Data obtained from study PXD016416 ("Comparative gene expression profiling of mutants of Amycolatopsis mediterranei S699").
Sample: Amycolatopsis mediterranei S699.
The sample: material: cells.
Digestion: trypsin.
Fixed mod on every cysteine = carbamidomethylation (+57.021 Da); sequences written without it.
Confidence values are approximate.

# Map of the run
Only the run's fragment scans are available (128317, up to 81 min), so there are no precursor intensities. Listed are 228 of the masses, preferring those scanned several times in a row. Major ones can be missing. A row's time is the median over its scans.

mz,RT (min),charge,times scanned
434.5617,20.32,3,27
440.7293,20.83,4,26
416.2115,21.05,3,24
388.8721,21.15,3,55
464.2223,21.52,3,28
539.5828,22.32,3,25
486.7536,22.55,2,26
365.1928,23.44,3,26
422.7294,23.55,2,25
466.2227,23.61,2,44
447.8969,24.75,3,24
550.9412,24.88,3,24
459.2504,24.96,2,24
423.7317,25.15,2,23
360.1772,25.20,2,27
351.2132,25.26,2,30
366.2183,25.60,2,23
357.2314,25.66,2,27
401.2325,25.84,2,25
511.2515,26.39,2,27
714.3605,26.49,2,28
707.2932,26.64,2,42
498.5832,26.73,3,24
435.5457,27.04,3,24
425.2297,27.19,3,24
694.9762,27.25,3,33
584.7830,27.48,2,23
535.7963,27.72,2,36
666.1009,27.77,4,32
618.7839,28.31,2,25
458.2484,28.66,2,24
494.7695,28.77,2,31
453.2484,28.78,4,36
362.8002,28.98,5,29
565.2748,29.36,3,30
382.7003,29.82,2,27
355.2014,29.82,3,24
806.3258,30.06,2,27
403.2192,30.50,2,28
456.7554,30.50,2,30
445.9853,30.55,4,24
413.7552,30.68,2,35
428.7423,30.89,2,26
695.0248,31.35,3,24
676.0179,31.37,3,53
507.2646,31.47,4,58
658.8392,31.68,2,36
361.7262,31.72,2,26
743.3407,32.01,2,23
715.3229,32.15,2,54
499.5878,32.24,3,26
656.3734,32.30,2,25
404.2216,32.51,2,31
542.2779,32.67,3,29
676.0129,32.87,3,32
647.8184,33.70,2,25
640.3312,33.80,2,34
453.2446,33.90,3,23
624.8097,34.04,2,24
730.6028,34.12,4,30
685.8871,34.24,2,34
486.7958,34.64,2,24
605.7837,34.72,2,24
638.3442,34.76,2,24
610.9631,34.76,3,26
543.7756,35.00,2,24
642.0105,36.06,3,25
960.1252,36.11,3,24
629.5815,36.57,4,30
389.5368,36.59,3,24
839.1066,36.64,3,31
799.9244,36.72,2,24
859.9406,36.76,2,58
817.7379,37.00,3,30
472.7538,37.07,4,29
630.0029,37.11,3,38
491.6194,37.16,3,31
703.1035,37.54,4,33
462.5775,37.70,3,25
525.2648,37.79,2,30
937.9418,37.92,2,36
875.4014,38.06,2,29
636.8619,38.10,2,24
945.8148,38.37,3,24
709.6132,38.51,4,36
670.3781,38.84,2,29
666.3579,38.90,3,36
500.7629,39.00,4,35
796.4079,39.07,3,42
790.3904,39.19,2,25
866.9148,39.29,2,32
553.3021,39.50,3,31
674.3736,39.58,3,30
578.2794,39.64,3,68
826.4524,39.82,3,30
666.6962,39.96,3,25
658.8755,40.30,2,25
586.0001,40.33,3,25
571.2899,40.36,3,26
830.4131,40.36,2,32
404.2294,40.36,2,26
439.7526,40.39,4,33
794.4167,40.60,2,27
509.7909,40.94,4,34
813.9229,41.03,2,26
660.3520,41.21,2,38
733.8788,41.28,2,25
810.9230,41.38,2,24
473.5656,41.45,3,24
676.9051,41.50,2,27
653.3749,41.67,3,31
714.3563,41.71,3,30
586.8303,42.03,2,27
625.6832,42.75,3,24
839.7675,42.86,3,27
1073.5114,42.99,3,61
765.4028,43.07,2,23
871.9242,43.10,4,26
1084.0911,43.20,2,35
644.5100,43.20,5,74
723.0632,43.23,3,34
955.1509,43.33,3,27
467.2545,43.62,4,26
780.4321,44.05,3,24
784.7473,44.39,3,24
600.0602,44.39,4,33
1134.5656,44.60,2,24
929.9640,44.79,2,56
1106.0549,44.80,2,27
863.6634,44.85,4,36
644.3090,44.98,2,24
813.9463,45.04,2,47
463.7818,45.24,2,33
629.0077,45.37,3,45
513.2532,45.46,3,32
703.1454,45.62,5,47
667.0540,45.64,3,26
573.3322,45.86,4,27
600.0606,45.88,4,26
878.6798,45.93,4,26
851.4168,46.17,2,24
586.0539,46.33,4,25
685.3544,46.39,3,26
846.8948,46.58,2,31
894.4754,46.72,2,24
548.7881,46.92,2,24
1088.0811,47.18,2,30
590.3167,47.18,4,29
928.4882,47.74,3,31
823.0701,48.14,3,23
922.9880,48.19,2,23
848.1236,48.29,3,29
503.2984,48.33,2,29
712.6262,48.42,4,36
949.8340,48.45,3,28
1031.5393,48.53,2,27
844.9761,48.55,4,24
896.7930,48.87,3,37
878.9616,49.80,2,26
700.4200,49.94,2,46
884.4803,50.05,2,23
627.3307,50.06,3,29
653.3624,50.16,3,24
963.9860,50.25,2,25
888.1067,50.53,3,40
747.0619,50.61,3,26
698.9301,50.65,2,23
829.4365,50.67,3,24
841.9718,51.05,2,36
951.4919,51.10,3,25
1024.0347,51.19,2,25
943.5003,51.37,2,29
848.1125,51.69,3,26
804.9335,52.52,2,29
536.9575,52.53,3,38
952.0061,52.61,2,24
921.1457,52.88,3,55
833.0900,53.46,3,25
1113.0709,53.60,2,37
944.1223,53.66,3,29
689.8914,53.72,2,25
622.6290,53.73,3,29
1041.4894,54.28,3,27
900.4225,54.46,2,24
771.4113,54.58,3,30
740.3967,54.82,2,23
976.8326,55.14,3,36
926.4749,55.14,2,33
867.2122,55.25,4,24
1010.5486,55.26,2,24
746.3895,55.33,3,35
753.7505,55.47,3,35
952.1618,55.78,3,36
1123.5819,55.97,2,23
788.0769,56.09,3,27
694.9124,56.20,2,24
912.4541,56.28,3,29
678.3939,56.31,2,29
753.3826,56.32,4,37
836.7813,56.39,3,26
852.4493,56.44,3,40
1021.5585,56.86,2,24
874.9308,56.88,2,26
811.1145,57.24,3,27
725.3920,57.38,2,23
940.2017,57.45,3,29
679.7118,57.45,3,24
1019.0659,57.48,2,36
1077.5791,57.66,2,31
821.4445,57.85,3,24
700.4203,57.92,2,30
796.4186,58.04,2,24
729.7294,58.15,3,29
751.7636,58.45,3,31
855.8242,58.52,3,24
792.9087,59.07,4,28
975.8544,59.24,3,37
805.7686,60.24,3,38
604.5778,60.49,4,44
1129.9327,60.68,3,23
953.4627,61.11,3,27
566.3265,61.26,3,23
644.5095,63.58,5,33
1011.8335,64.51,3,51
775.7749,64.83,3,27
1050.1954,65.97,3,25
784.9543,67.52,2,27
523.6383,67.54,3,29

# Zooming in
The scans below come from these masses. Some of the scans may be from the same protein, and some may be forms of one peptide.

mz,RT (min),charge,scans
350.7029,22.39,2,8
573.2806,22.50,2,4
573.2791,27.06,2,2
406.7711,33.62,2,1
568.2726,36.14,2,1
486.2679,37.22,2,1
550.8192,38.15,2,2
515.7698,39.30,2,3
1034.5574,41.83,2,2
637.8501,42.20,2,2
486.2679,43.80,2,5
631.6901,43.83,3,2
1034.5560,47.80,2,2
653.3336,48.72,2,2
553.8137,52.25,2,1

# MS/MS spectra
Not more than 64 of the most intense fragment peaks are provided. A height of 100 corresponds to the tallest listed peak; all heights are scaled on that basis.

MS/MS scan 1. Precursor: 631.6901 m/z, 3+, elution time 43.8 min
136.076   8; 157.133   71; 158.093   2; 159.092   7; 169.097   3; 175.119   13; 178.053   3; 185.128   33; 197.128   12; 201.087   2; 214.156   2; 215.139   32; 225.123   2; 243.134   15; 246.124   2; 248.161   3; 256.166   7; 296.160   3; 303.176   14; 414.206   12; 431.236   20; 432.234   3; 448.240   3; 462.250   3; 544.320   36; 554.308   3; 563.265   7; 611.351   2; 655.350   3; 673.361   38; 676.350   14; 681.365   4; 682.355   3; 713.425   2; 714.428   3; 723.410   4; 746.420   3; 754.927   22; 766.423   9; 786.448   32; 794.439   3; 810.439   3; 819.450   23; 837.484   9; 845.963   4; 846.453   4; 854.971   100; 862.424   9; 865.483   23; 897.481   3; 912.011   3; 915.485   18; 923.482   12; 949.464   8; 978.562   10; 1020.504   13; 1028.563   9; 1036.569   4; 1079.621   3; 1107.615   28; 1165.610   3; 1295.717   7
Assigned peaks:
* 157.133 = a2
* 158.093 = y1-NH3
* 169.097 = int PA
* 175.119 = y1
* 185.128 = b2
* 201.087 = int AE
* 256.166 = b3
* 303.176 = y3
* 414.206 = y4-NH3
* 431.236 = y4
* 544.320 = y5
* 554.308 = b11++
* 655.350 = y6-H2O
* 673.361 = y6
* 723.410 = b14-NH3++
* 746.420 = y14-NH3++
* 754.927 = y14++
* 766.423 = b8
* 786.448 = y7
* 810.439 = y15-H2O++
* 819.450 = y15++
* 845.963 = y16-H2O++
* 846.453 = y16-NH3++
* 854.971 = y16++
* 865.483 = b9
* 897.481 = y8-H2O
* 915.485 = y8
* 978.562 = b10
* 1028.563 = y9
* 1079.621 = a11
* 1107.615 = b11
* 1295.717 = y12
Candidate: ALAEGRPAVLEIELQGAR
Confidence in the match: 99%
Close rivals: none close
From: Guanylate kinase (gmk, A0A9R0U803)
Another precursor seems to contribute: EIASWLDAETK/2 at m/z 631.82, with b2 243.134, y2 248.161, y4 448.240, y5 563.265, y6 676.350, y7 862.424, y8 949.464

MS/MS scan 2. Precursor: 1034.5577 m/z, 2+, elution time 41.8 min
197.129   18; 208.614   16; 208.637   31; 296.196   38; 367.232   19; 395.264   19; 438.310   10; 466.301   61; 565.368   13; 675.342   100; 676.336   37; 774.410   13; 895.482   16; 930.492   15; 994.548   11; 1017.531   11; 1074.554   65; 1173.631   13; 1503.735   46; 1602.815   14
Assigned peaks:
* 197.129 = b2
* 296.196 = b3
* 367.232 = int PVVA
* 395.264 = b4
* 438.310 = a5
* 466.301 = b5
* 565.368 = b6
* 675.342 = y7
* 774.410 = y8
* 895.482 = b9
* 930.492 = y10
* 994.548 = b10
* 1017.531 = y11
* 1074.554 = y12
* 1173.631 = y13
* 1503.735 = y16
* 1602.815 = y17
Candidate: VPVVAVSNEVGSGVVPATSSGR
Confidence in the match: 99%
Close rivals: none close
From: Adenosylcobinamide kinase (RAM_36155, A0A9R0UC99)

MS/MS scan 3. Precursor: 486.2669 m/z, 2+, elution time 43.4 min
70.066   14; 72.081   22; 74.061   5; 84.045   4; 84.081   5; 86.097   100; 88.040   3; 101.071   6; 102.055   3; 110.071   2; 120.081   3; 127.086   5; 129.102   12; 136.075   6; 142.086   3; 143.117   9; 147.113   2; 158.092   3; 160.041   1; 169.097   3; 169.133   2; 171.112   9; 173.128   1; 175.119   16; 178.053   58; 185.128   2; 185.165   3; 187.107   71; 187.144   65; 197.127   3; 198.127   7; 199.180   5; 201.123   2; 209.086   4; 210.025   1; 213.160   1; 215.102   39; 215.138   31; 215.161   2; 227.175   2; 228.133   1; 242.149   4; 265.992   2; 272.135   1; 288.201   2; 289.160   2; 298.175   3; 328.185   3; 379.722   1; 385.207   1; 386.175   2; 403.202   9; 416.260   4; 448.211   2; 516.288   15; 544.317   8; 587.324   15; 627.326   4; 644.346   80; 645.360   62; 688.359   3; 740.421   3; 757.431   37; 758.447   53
Assigned peaks:
* 72.081 = V immonium
* 86.097 = L/I immonium
* 88.040 = a1
* 143.117 = int LG-CO
* 158.092 = y1-NH3
* 171.112 = int LG
* 175.119 = y1
* 185.128 = int AL
* 185.165 = int VL-CO
* 187.107 = a2
* 213.160 = int VL
* 215.102 = b2
* 228.133 = int LN
* 242.149 = int LGA
* 272.135 = y2-NH3
* 289.160 = y2
* 328.185 = b3
* 385.207 = b4
* 386.175 = y3-NH3
* 403.202 = y3
* 516.288 = y4
* 587.324 = y5
* 644.346 = y6
* 757.431 = y7
Candidate: DVLGALNNR
Confidence in the match: 99%
Close rivals: none close
From: Adenosylcobinamide kinase (RAM_36155, A0A9R0UC99)

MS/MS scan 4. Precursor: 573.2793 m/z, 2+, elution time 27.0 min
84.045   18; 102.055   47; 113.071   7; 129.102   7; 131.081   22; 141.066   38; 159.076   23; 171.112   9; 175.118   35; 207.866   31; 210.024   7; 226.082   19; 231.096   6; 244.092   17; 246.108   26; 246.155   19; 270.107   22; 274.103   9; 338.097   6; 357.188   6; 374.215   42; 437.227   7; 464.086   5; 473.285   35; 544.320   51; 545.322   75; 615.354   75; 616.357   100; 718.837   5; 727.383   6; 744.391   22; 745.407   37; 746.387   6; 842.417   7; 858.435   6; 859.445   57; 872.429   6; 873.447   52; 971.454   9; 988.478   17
Assigned peaks:
* 84.045 = E-H2O immonium
* 102.055 = E immonium
* 131.081 = a2
* 141.066 = b2-H2O
* 159.076 = b2
* 171.112 = int AV
* 175.118 = y1
* 226.082 = int EN-H2O
* 231.096 = int TE
* 244.092 = int EN
* 246.155 = y2
* 270.107 = b3-H2O
* 357.188 = y3-NH3
* 374.215 = y3
* 473.285 = y4
* 544.320 = y5
* 615.354 = y6
* 727.383 = y7-NH3
* 744.391 = y7
* 858.435 = y8
* 971.454 = b10
Candidate: GTENEAAVQAR
Confidence in the match: 99%
Close rivals: none close
From: Guanylate kinase (gmk, A0A9R0U803)

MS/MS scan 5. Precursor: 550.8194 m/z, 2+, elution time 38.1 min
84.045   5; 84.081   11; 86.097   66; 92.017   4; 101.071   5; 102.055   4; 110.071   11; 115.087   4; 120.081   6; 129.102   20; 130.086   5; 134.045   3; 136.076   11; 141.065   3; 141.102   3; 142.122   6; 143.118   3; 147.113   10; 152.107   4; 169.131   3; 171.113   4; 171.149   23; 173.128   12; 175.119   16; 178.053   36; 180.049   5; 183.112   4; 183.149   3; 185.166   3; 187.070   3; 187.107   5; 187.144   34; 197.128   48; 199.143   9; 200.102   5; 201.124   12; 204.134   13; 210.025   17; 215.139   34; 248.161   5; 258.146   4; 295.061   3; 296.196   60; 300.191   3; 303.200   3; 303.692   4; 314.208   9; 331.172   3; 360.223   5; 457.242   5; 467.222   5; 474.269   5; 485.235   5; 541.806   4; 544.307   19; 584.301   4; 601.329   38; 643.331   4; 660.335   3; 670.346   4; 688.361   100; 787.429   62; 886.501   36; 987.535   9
Assigned peaks:
* 84.081 = K-NH3 immonium
* 86.097 = L/I immonium
* 129.102 = y1-H2O
* 130.086 = y1-NH3
* 147.113 = y1
* 171.149 = int VV-CO
* 173.128 = int TV-CO
* 183.112 = int TV-H2O
* 187.107 = y2-NH3
* 187.144 = a2
* 197.128 = b2-H2O
* 199.143 = int VV
* 201.124 = int TV
* 204.134 = y2
* 215.139 = b2
* 296.196 = b3-H2O
* 300.191 = int TVV
* 303.200 = y3
* 314.208 = b3
* 360.223 = y4
* 544.307 = y6
* 584.301 = y7-NH3
* 601.329 = y7
* 670.346 = y8-H2O
* 688.361 = y8
* 787.429 = y9
* 886.501 = y10
Candidate: LTVVSGPSGVGK
Confidence in the match: 99%
Close rivals: none close
From: Guanylate kinase (gmk, A0A9R0U803)

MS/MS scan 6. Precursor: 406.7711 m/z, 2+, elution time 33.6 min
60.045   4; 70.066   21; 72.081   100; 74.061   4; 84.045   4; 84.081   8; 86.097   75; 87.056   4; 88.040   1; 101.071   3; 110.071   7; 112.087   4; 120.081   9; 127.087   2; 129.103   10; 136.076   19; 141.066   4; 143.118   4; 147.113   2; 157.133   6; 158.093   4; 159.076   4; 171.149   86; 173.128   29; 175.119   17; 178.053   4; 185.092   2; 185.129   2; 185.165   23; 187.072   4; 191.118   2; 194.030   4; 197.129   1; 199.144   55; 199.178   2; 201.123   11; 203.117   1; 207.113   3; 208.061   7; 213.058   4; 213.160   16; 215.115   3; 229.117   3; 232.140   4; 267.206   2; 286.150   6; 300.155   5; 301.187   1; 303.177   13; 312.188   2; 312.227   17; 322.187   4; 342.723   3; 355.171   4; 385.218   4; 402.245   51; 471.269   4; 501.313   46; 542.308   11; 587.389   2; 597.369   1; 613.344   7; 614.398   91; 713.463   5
Assigned peaks:
* 72.081 = V immonium
* 86.097 = L/I immonium
* 112.087 = R-NH3 immonium
* 158.093 = y1-NH3
* 171.149 = a2
* 175.119 = y1
* 185.165 = int VL-CO
* 199.144 = b2
* 213.160 = int VL
* 215.115 = y2-NH3
* 232.140 = y2
* 286.150 = y3-NH3
* 303.177 = y3
* 312.227 = b3
* 385.218 = y4-NH3
* 402.245 = y4
* 501.313 = y5
* 597.369 = y6-NH3
* 614.398 = y6
* 713.463 = y7
Candidate: VVLVVAGR
Confidence in the match: 99%
Close rivals: none close
From: Adenosylcobinamide kinase (RAM_36155, A0A9R0UC99)

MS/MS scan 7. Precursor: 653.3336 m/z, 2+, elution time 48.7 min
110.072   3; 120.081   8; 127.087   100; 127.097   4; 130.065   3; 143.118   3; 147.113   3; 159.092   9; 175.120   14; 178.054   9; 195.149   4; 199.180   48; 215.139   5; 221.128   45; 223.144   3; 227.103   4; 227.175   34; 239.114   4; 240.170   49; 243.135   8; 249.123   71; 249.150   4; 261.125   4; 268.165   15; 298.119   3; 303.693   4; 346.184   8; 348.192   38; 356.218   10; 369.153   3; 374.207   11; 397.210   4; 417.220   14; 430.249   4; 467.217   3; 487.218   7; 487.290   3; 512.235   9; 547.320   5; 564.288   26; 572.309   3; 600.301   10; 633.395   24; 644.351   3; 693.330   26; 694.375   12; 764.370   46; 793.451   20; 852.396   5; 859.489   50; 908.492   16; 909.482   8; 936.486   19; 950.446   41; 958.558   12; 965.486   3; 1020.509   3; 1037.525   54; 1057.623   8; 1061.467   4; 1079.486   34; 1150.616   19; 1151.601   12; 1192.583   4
Assigned peaks:
* 120.081 = F immonium
* 159.092 = W immonium
* 175.120 = y1
* 199.180 = a2
* 227.175 = b2
* 346.184 = y3
* 356.218 = b3
* 417.220 = y4
* 467.217 = y8-NH3++
* 564.288 = y5
* 693.330 = y6
* 764.370 = y7
* 950.446 = y8
* 1061.467 = y9-H2O
* 1079.486 = y9
* 1192.583 = y10
Candidate: LLEWAEFAGNR
Confidence in the match: 99%
Close rivals: none close
From: Guanylate kinase (gmk, A0A9R0U803)
Another precursor seems to contribute: TFVVPEPYIIK/2 at m/z 653.38, with y1 147.113, b2 249.123, b3 348.192, y5 633.395, y7 859.489, y8 958.558, y9 1057.623

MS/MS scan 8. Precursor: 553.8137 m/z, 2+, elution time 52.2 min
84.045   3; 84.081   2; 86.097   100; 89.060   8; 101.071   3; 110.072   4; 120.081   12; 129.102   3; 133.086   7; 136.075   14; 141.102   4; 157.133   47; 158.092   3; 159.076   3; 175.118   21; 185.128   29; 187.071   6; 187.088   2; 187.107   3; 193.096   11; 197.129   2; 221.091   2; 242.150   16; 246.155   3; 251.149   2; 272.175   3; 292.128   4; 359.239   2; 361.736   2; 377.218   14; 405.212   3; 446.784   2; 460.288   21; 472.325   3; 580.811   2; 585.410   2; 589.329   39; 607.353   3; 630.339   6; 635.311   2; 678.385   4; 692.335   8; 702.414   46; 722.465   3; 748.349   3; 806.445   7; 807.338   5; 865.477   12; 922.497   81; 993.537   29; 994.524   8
Assigned peaks:
* 84.045 = E-H2O immonium
* 86.097 = L/I immonium
* 136.075 = Y immonium
* 157.133 = a2
* 158.092 = y1-NH3
* 175.118 = y1
* 185.128 = b2
* 193.096 = int GY-CO
* 221.091 = int GY
* 242.150 = b3
* 246.155 = y2
* 292.128 = int AGY
* 359.239 = y3
* 377.218 = a4
* 405.212 = b4
* 460.288 = y4
* 589.329 = y5
* 702.414 = y6
* 865.477 = y7
* 922.497 = y8
* 993.537 = y9
Candidate: LAGYLETLAR
Confidence in the match: 99%
Close rivals: none close
From: Adenosylcobinamide kinase (RAM_36155, A0A9R0UC99)

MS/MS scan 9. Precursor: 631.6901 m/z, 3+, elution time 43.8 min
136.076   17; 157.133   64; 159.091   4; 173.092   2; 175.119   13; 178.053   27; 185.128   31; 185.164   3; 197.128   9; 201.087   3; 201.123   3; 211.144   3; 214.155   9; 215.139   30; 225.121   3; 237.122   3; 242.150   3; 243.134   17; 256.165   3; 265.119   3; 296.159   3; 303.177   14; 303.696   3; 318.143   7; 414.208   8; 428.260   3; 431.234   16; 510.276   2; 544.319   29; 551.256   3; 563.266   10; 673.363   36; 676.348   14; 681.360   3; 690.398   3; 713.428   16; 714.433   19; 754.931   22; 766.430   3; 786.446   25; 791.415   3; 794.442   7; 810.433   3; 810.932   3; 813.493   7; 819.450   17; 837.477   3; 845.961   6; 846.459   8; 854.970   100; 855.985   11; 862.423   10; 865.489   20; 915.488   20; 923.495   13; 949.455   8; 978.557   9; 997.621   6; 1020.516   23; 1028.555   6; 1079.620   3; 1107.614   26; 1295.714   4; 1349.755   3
The same precursor as scan 1 and at about the same time. The peaks in common include scan 1's y4, y5, y6, y7, y8, y14++, y15++ and y16++.
Assigned peaks:
* 157.133 = a2
* 173.092 = int AE-CO
* 175.119 = y1
* 185.128 = b2
* 201.087 = int AE
* 214.155 = int LQ-CO
* 242.150 = int LQ
* 256.165 = b3
* 303.177 = y3
* 414.208 = y4-NH3
* 431.234 = y4
* 544.319 = y5
* 673.363 = y6
* 754.931 = y14++
* 786.446 = y7
* 810.932 = y15-NH3++
* 819.450 = y15++
* 845.961 = y16-H2O++
* 846.459 = y16-NH3++
* 854.970 = y16++
* 865.489 = b9
* 915.488 = y8
* 1079.620 = a11
* 1107.614 = b11
Candidate: ALAEGRPAVLEIELQGAR
Confidence in the match: 99%
Close rivals: none close
From: Guanylate kinase (gmk, A0A9R0U803)
Another precursor seems to contribute: EIASWLDAETK/2 at m/z 631.82, with b2 243.134, y5 563.266, y6 676.348, y7 862.423, y8 949.455

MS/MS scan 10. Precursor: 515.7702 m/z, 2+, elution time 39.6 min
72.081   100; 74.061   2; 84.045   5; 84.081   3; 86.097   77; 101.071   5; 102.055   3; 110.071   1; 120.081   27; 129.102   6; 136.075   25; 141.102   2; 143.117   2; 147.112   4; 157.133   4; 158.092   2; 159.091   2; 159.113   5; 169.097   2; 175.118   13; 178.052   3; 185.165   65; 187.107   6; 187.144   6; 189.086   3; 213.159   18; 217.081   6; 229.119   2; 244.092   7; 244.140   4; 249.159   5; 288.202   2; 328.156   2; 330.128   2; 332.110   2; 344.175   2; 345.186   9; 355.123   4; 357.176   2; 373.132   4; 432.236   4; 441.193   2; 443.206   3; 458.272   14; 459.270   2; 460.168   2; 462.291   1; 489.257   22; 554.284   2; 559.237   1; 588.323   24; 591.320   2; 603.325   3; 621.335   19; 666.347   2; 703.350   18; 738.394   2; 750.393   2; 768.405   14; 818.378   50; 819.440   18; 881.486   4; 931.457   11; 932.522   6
Assigned peaks:
* 72.081 = V immonium
* 86.097 = L/I immonium
* 158.092 = y1-NH3
* 159.091 = W immonium
* 175.118 = y1
* 185.165 = a2
* 213.159 = b2
* 229.119 = int LD
* 330.128 = int DDV
* 344.175 = y2-NH3
* 432.236 = y3
* 489.257 = y4
* 588.323 = y5
* 703.350 = y6
* 818.378 = y7
* 931.457 = y8
Candidate: VLDDVGAWR
Confidence in the match: 99%
Close rivals: none close
From: Adenosylcobinamide kinase (RAM_36155, A0A9R0UC99)

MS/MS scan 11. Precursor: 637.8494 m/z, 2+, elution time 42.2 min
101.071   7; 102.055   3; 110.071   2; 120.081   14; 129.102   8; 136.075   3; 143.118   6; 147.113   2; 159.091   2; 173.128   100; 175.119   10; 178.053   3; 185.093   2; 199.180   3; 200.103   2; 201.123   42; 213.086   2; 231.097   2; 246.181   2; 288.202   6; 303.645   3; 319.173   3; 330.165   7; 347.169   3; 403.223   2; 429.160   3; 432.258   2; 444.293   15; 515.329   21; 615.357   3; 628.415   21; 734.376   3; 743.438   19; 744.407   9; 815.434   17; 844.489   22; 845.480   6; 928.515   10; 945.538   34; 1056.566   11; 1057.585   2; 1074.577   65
Assigned peaks:
* 102.055 = E immonium
* 173.128 = a2
* 175.119 = y1
* 201.123 = b2
* 213.086 = int ET-H2O
* 231.097 = int ET
* 288.202 = y2
* 330.165 = b3
* 444.293 = y4
* 515.329 = y5
* 628.415 = y6
* 743.438 = y7
* 844.489 = y8
* 928.515 = y9-NH3
* 945.538 = y9
* 1056.566 = y10-H2O
* 1074.577 = y10
Candidate: TVETTDLAGVLR
Confidence in the match: 99%
Close rivals: none close
From: Adenosylcobinamide kinase (RAM_36155, A0A9R0UC99)

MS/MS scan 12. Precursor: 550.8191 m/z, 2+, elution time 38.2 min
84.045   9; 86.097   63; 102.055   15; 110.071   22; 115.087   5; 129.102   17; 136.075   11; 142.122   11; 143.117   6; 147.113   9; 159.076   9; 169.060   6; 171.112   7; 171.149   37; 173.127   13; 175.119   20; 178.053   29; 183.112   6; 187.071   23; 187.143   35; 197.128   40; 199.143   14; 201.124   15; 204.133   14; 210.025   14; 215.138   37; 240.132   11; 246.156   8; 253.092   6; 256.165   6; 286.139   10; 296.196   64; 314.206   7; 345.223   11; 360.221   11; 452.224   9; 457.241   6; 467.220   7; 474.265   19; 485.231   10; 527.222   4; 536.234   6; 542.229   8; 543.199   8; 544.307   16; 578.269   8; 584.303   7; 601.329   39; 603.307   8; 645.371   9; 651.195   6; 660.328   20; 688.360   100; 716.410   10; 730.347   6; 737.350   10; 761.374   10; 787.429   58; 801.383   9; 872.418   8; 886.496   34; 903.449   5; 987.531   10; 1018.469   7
The same precursor as scan 5 and at about the same time. The peaks in common include that scan's y1, y2, y4, y6, y7, y8, y9 and y10.
Assigned peaks:
* 86.097 = L/I immonium
* 129.102 = y1-H2O
* 147.113 = y1
* 171.149 = int VV-CO
* 173.127 = int TV-CO
* 183.112 = int TV-H2O
* 187.143 = a2
* 197.128 = b2-H2O
* 199.143 = int VV
* 201.124 = int TV
* 204.133 = y2
* 215.138 = b2
* 296.196 = b3-H2O
* 314.206 = b3
* 360.221 = y4
* 544.307 = y6
* 584.303 = y7-NH3
* 601.329 = y7
* 688.360 = y8
* 787.429 = y9
* 886.496 = y10
Candidate: LTVVSGPSGVGK
Confidence in the match: 99%
Close rivals: none close
From: Guanylate kinase (gmk, A0A9R0U803)

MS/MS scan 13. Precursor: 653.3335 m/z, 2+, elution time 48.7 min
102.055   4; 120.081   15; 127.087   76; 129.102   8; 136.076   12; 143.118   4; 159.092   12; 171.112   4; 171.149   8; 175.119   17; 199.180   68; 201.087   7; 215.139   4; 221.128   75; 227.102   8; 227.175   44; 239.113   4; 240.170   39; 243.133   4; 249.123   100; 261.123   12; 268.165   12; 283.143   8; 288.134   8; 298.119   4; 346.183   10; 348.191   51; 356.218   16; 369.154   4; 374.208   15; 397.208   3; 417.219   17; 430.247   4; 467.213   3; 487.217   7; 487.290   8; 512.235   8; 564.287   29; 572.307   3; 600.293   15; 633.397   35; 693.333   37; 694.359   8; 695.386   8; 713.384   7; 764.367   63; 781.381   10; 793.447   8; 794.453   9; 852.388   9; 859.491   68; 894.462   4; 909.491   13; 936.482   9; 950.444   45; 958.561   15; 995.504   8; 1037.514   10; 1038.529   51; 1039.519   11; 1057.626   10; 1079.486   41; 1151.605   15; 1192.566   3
Same precursor as scan 7 and at about the same time. Recurring here: that scan's y3, y4, y5, y6, y7, y8, y9 and y10.
Assigned peaks:
* 102.055 = E immonium
* 120.081 = F immonium
* 159.092 = W immonium
* 175.119 = y1
* 199.180 = a2
* 227.175 = b2
* 346.183 = y3
* 356.218 = b3
* 417.219 = y4
* 467.213 = y8-NH3++
* 564.287 = y5
* 693.333 = y6
* 764.367 = y7
* 950.444 = y8
* 1079.486 = y9
* 1192.566 = y10
Candidate: LLEWAEFAGNR
Confidence in the match: 99%
Close rivals: none close
From: Guanylate kinase (gmk, A0A9R0U803)
Another precursor seems to contribute: TFVVPEPYIIK/2 at m/z 653.38, with b2 249.123, b3 348.191, y5 633.397, y7 859.491, y8 958.561, y9 1057.626

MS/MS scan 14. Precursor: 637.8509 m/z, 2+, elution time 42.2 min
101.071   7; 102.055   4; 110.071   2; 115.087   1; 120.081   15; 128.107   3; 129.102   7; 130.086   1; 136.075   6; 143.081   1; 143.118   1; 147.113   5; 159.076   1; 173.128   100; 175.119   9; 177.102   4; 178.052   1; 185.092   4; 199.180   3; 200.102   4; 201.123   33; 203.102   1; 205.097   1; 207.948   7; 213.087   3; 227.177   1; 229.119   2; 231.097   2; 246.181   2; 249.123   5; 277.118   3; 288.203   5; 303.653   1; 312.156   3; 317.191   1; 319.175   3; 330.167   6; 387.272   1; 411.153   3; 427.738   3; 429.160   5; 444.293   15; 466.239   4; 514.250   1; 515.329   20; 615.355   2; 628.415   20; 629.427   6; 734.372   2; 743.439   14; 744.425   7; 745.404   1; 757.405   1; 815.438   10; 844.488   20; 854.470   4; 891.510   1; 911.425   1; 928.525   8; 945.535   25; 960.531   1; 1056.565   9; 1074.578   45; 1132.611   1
Same precursor as scan 11 and at about the same time. Recurring here: scan 11's y2, y4, y5, y6, y7, y8, y9 and y10.
Assigned peaks:
* 102.055 = E immonium
* 173.128 = a2
* 175.119 = y1
* 185.092 = int TT-H2O
* 201.123 = b2
* 203.102 = int TT
* 213.087 = int ET-H2O
* 229.119 = int VE
* 231.097 = int ET
* 288.203 = y2
* 312.156 = b3-H2O
* 330.167 = b3
* 387.272 = y3
* 444.293 = y4
* 514.250 = b5-H2O
* 515.329 = y5
* 628.415 = y6
* 743.439 = y7
* 844.488 = y8
* 945.535 = y9
* 1056.565 = y10-H2O
* 1074.578 = y10
Candidate: TVETTDLAGVLR
Confidence in the match: 99%
Close rivals: none close
From: Adenosylcobinamide kinase (RAM_36155, A0A9R0UC99)

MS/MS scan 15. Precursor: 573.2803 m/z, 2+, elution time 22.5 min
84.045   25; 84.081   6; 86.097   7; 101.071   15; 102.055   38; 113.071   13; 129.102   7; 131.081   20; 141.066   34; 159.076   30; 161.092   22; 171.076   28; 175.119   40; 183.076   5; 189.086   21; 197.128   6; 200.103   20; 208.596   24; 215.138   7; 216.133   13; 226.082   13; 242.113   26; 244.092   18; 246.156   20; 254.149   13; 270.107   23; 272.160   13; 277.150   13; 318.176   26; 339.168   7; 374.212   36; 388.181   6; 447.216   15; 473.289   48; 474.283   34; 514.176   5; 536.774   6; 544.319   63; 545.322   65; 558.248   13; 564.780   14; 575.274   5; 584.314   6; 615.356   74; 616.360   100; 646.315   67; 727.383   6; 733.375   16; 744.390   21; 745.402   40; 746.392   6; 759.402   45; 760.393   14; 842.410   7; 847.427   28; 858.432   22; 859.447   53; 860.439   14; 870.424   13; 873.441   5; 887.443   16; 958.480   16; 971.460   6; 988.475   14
Same precursor as scan 4, but 5 min earlier. Shared peaks include that scan's y1, y2, y3, y4, y5, y6, y7 and y8.
Assigned peaks:
* 84.045 = E-H2O immonium
* 101.071 = Q immonium
* 102.055 = E immonium
* 131.081 = a2
* 141.066 = b2-H2O
* 159.076 = b2
* 175.119 = y1
* 246.156 = y2
* 270.107 = b3-H2O
* 374.212 = y3
* 473.289 = y4
* 514.176 = b5-NH3
* 544.319 = y5
* 615.356 = y6
* 727.383 = y7-NH3
* 744.390 = y7
* 858.432 = y8
Candidate: GTENEAAVQAR
Confidence in the match: 99%
Close rivals: none close
From: Guanylate kinase (gmk, A0A9R0U803)
Another precursor seems to contribute: TSAQLAQEGGGK/2 at m/z 573.79, with b2 189.086, y4 318.176, b4 388.181, y5 447.216, y6 575.274, y7 646.315, y8 759.402

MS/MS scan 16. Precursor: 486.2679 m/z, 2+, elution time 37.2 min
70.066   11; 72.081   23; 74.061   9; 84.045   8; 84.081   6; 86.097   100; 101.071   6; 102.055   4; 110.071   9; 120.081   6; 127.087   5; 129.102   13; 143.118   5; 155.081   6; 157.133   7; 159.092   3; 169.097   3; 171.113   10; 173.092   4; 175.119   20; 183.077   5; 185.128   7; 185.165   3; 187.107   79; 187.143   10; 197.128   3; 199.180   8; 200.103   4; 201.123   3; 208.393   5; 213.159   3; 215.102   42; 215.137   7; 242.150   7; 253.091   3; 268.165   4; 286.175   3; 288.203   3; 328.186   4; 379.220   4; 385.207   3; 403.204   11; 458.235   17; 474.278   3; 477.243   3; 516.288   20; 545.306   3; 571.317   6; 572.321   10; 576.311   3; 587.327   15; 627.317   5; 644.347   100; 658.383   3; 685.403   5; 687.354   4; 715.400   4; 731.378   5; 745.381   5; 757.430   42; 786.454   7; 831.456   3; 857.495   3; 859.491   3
The same precursor as scan 3, but 6 min earlier. Shared peaks include that scan's b3, b4, y1, y3, y4, y5, y6 and y7.
Assigned peaks:
* 72.081 = V immonium
* 86.097 = L/I immonium
* 143.118 = int LG-CO
* 157.133 = int AL-CO
* 171.113 = int LG
* 175.119 = y1
* 185.128 = int AL
* 185.165 = int VL-CO
* 187.107 = a2
* 213.159 = int VL
* 215.102 = b2
* 242.150 = int LGA
* 328.186 = b3
* 379.220 = y7++
* 385.207 = b4
* 403.204 = y3
* 516.288 = y4
* 587.327 = y5
* 627.317 = y6-NH3
* 644.347 = y6
* 757.430 = y7
Candidate: DVLGALNNR
Confidence in the match: 99%
Close rivals: none close
From: Adenosylcobinamide kinase (RAM_36155, A0A9R0UC99)

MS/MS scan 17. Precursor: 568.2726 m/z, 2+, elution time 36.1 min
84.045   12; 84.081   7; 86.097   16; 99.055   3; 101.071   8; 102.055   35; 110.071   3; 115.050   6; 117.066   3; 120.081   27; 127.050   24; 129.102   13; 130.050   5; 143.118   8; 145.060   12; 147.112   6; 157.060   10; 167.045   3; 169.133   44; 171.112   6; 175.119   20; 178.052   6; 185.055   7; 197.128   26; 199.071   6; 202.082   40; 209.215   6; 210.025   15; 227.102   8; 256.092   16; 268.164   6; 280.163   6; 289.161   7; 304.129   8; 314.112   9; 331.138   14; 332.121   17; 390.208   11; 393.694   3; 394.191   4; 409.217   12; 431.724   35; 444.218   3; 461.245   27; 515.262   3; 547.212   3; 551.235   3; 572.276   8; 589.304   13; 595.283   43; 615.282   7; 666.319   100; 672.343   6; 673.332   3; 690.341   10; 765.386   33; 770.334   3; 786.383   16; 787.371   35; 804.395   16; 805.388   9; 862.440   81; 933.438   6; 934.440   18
Assigned peaks:
* 84.045 = E-H2O immonium
* 102.055 = E immonium
* 117.066 = a2
* 120.081 = F immonium
* 127.050 = b2-H2O
* 143.118 = int VA-CO
* 145.060 = b2
* 169.133 = int PV-CO
* 171.112 = int VA
* 175.119 = y1
* 197.128 = int PV
* 227.102 = int EP
* 256.092 = b3-H2O
* 268.164 = int PVA
* 409.217 = y3
* 431.724 = y8++
* 595.283 = y5
* 666.319 = y6
* 765.386 = y7
* 862.440 = y8
Candidate: GSEPVAGEFSR
Confidence in the match: 99%
Close rivals: none close
From: Guanylate kinase (gmk, A0A9R0U803)

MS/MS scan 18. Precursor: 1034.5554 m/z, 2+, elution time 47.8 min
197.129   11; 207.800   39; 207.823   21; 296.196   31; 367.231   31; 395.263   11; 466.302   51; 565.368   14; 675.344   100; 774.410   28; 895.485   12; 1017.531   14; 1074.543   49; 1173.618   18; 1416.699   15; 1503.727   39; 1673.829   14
Same precursor as scan 2, but 6 min later. Shared peaks include that scan's b6, b9, y7, y8, y11, y12, y13 and y16.
Assigned peaks:
* 197.129 = b2
* 296.196 = b3
* 367.231 = int PVVA
* 395.263 = b4
* 466.302 = b5
* 565.368 = b6
* 675.344 = y7
* 774.410 = y8
* 895.485 = b9
* 1017.531 = y11
* 1074.543 = y12
* 1173.618 = y13
* 1416.699 = y15
* 1503.727 = y16
* 1673.829 = y18
Candidate: VPVVAVSNEVGSGVVPATSSGR
Confidence in the match: 99%
Close rivals: none close
From: Adenosylcobinamide kinase (RAM_36155, A0A9R0UC99)

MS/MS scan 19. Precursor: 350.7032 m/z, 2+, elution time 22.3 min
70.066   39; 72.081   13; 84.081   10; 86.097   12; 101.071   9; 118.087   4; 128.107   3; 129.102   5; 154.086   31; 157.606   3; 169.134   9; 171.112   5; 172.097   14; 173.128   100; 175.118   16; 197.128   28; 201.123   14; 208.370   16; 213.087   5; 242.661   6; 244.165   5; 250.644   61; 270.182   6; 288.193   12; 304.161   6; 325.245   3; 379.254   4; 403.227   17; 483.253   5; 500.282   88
Assigned peaks: no ion series assigned
Candidate: no peptide assigned

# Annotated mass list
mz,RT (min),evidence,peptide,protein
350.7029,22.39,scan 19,unlabelled,-
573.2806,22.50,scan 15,GTENEAAVQAR,gmk
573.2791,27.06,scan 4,GTENEAAVQAR,gmk
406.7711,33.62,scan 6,VVLVVAGR,Adenosylcobinamide kinase (A0A9R0UC99)
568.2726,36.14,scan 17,GSEPVAGEFSR,gmk
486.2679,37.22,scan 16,DVLGALNNR,Adenosylcobinamide kinase (A0A9R0UC99)
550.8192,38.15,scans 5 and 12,LTVVSGPSGVGK,gmk
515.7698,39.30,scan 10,VLDDVGAWR,Adenosylcobinamide kinase (A0A9R0UC99)
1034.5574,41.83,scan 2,VPVVAVSNEVGSGVVPATSSGR,Adenosylcobinamide kinase (A0A9R0UC99)
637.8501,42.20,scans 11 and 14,TVETTDLAGVLR,Adenosylcobinamide kinase (A0A9R0UC99)
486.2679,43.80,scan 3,DVLGALNNR,Adenosylcobinamide kinase (A0A9R0UC99)
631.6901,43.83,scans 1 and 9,ALAEGRPAVLEIELQGAR,gmk
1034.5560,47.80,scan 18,VPVVAVSNEVGSGVVPATSSGR,Adenosylcobinamide kinase (A0A9R0UC99)
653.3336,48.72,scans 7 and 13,LLEWAEFAGNR,gmk
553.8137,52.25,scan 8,LAGYLETLAR,Adenosylcobinamide kinase (A0A9R0UC99)

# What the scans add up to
- Scans 1, 4, 5, 7, 9, 12, 13, 15 and 17: 5 peptides of Guanylate kinase (gmk, A0A9R0U803). These scans cover residues 17-27, 30-41, 93-103, 114-131 and 161-171 of its 218 residues.
- Scans 2, 3, 6, 8, 10, 11, 14, 16 and 18: 6 peptides of Adenosylcobinamide kinase (RAM_36155, A0A9R0UC99). These scans cover residues 21-30, 99-110, 128-136, 161-182, 186-194 and 202-209 of its 213 residues.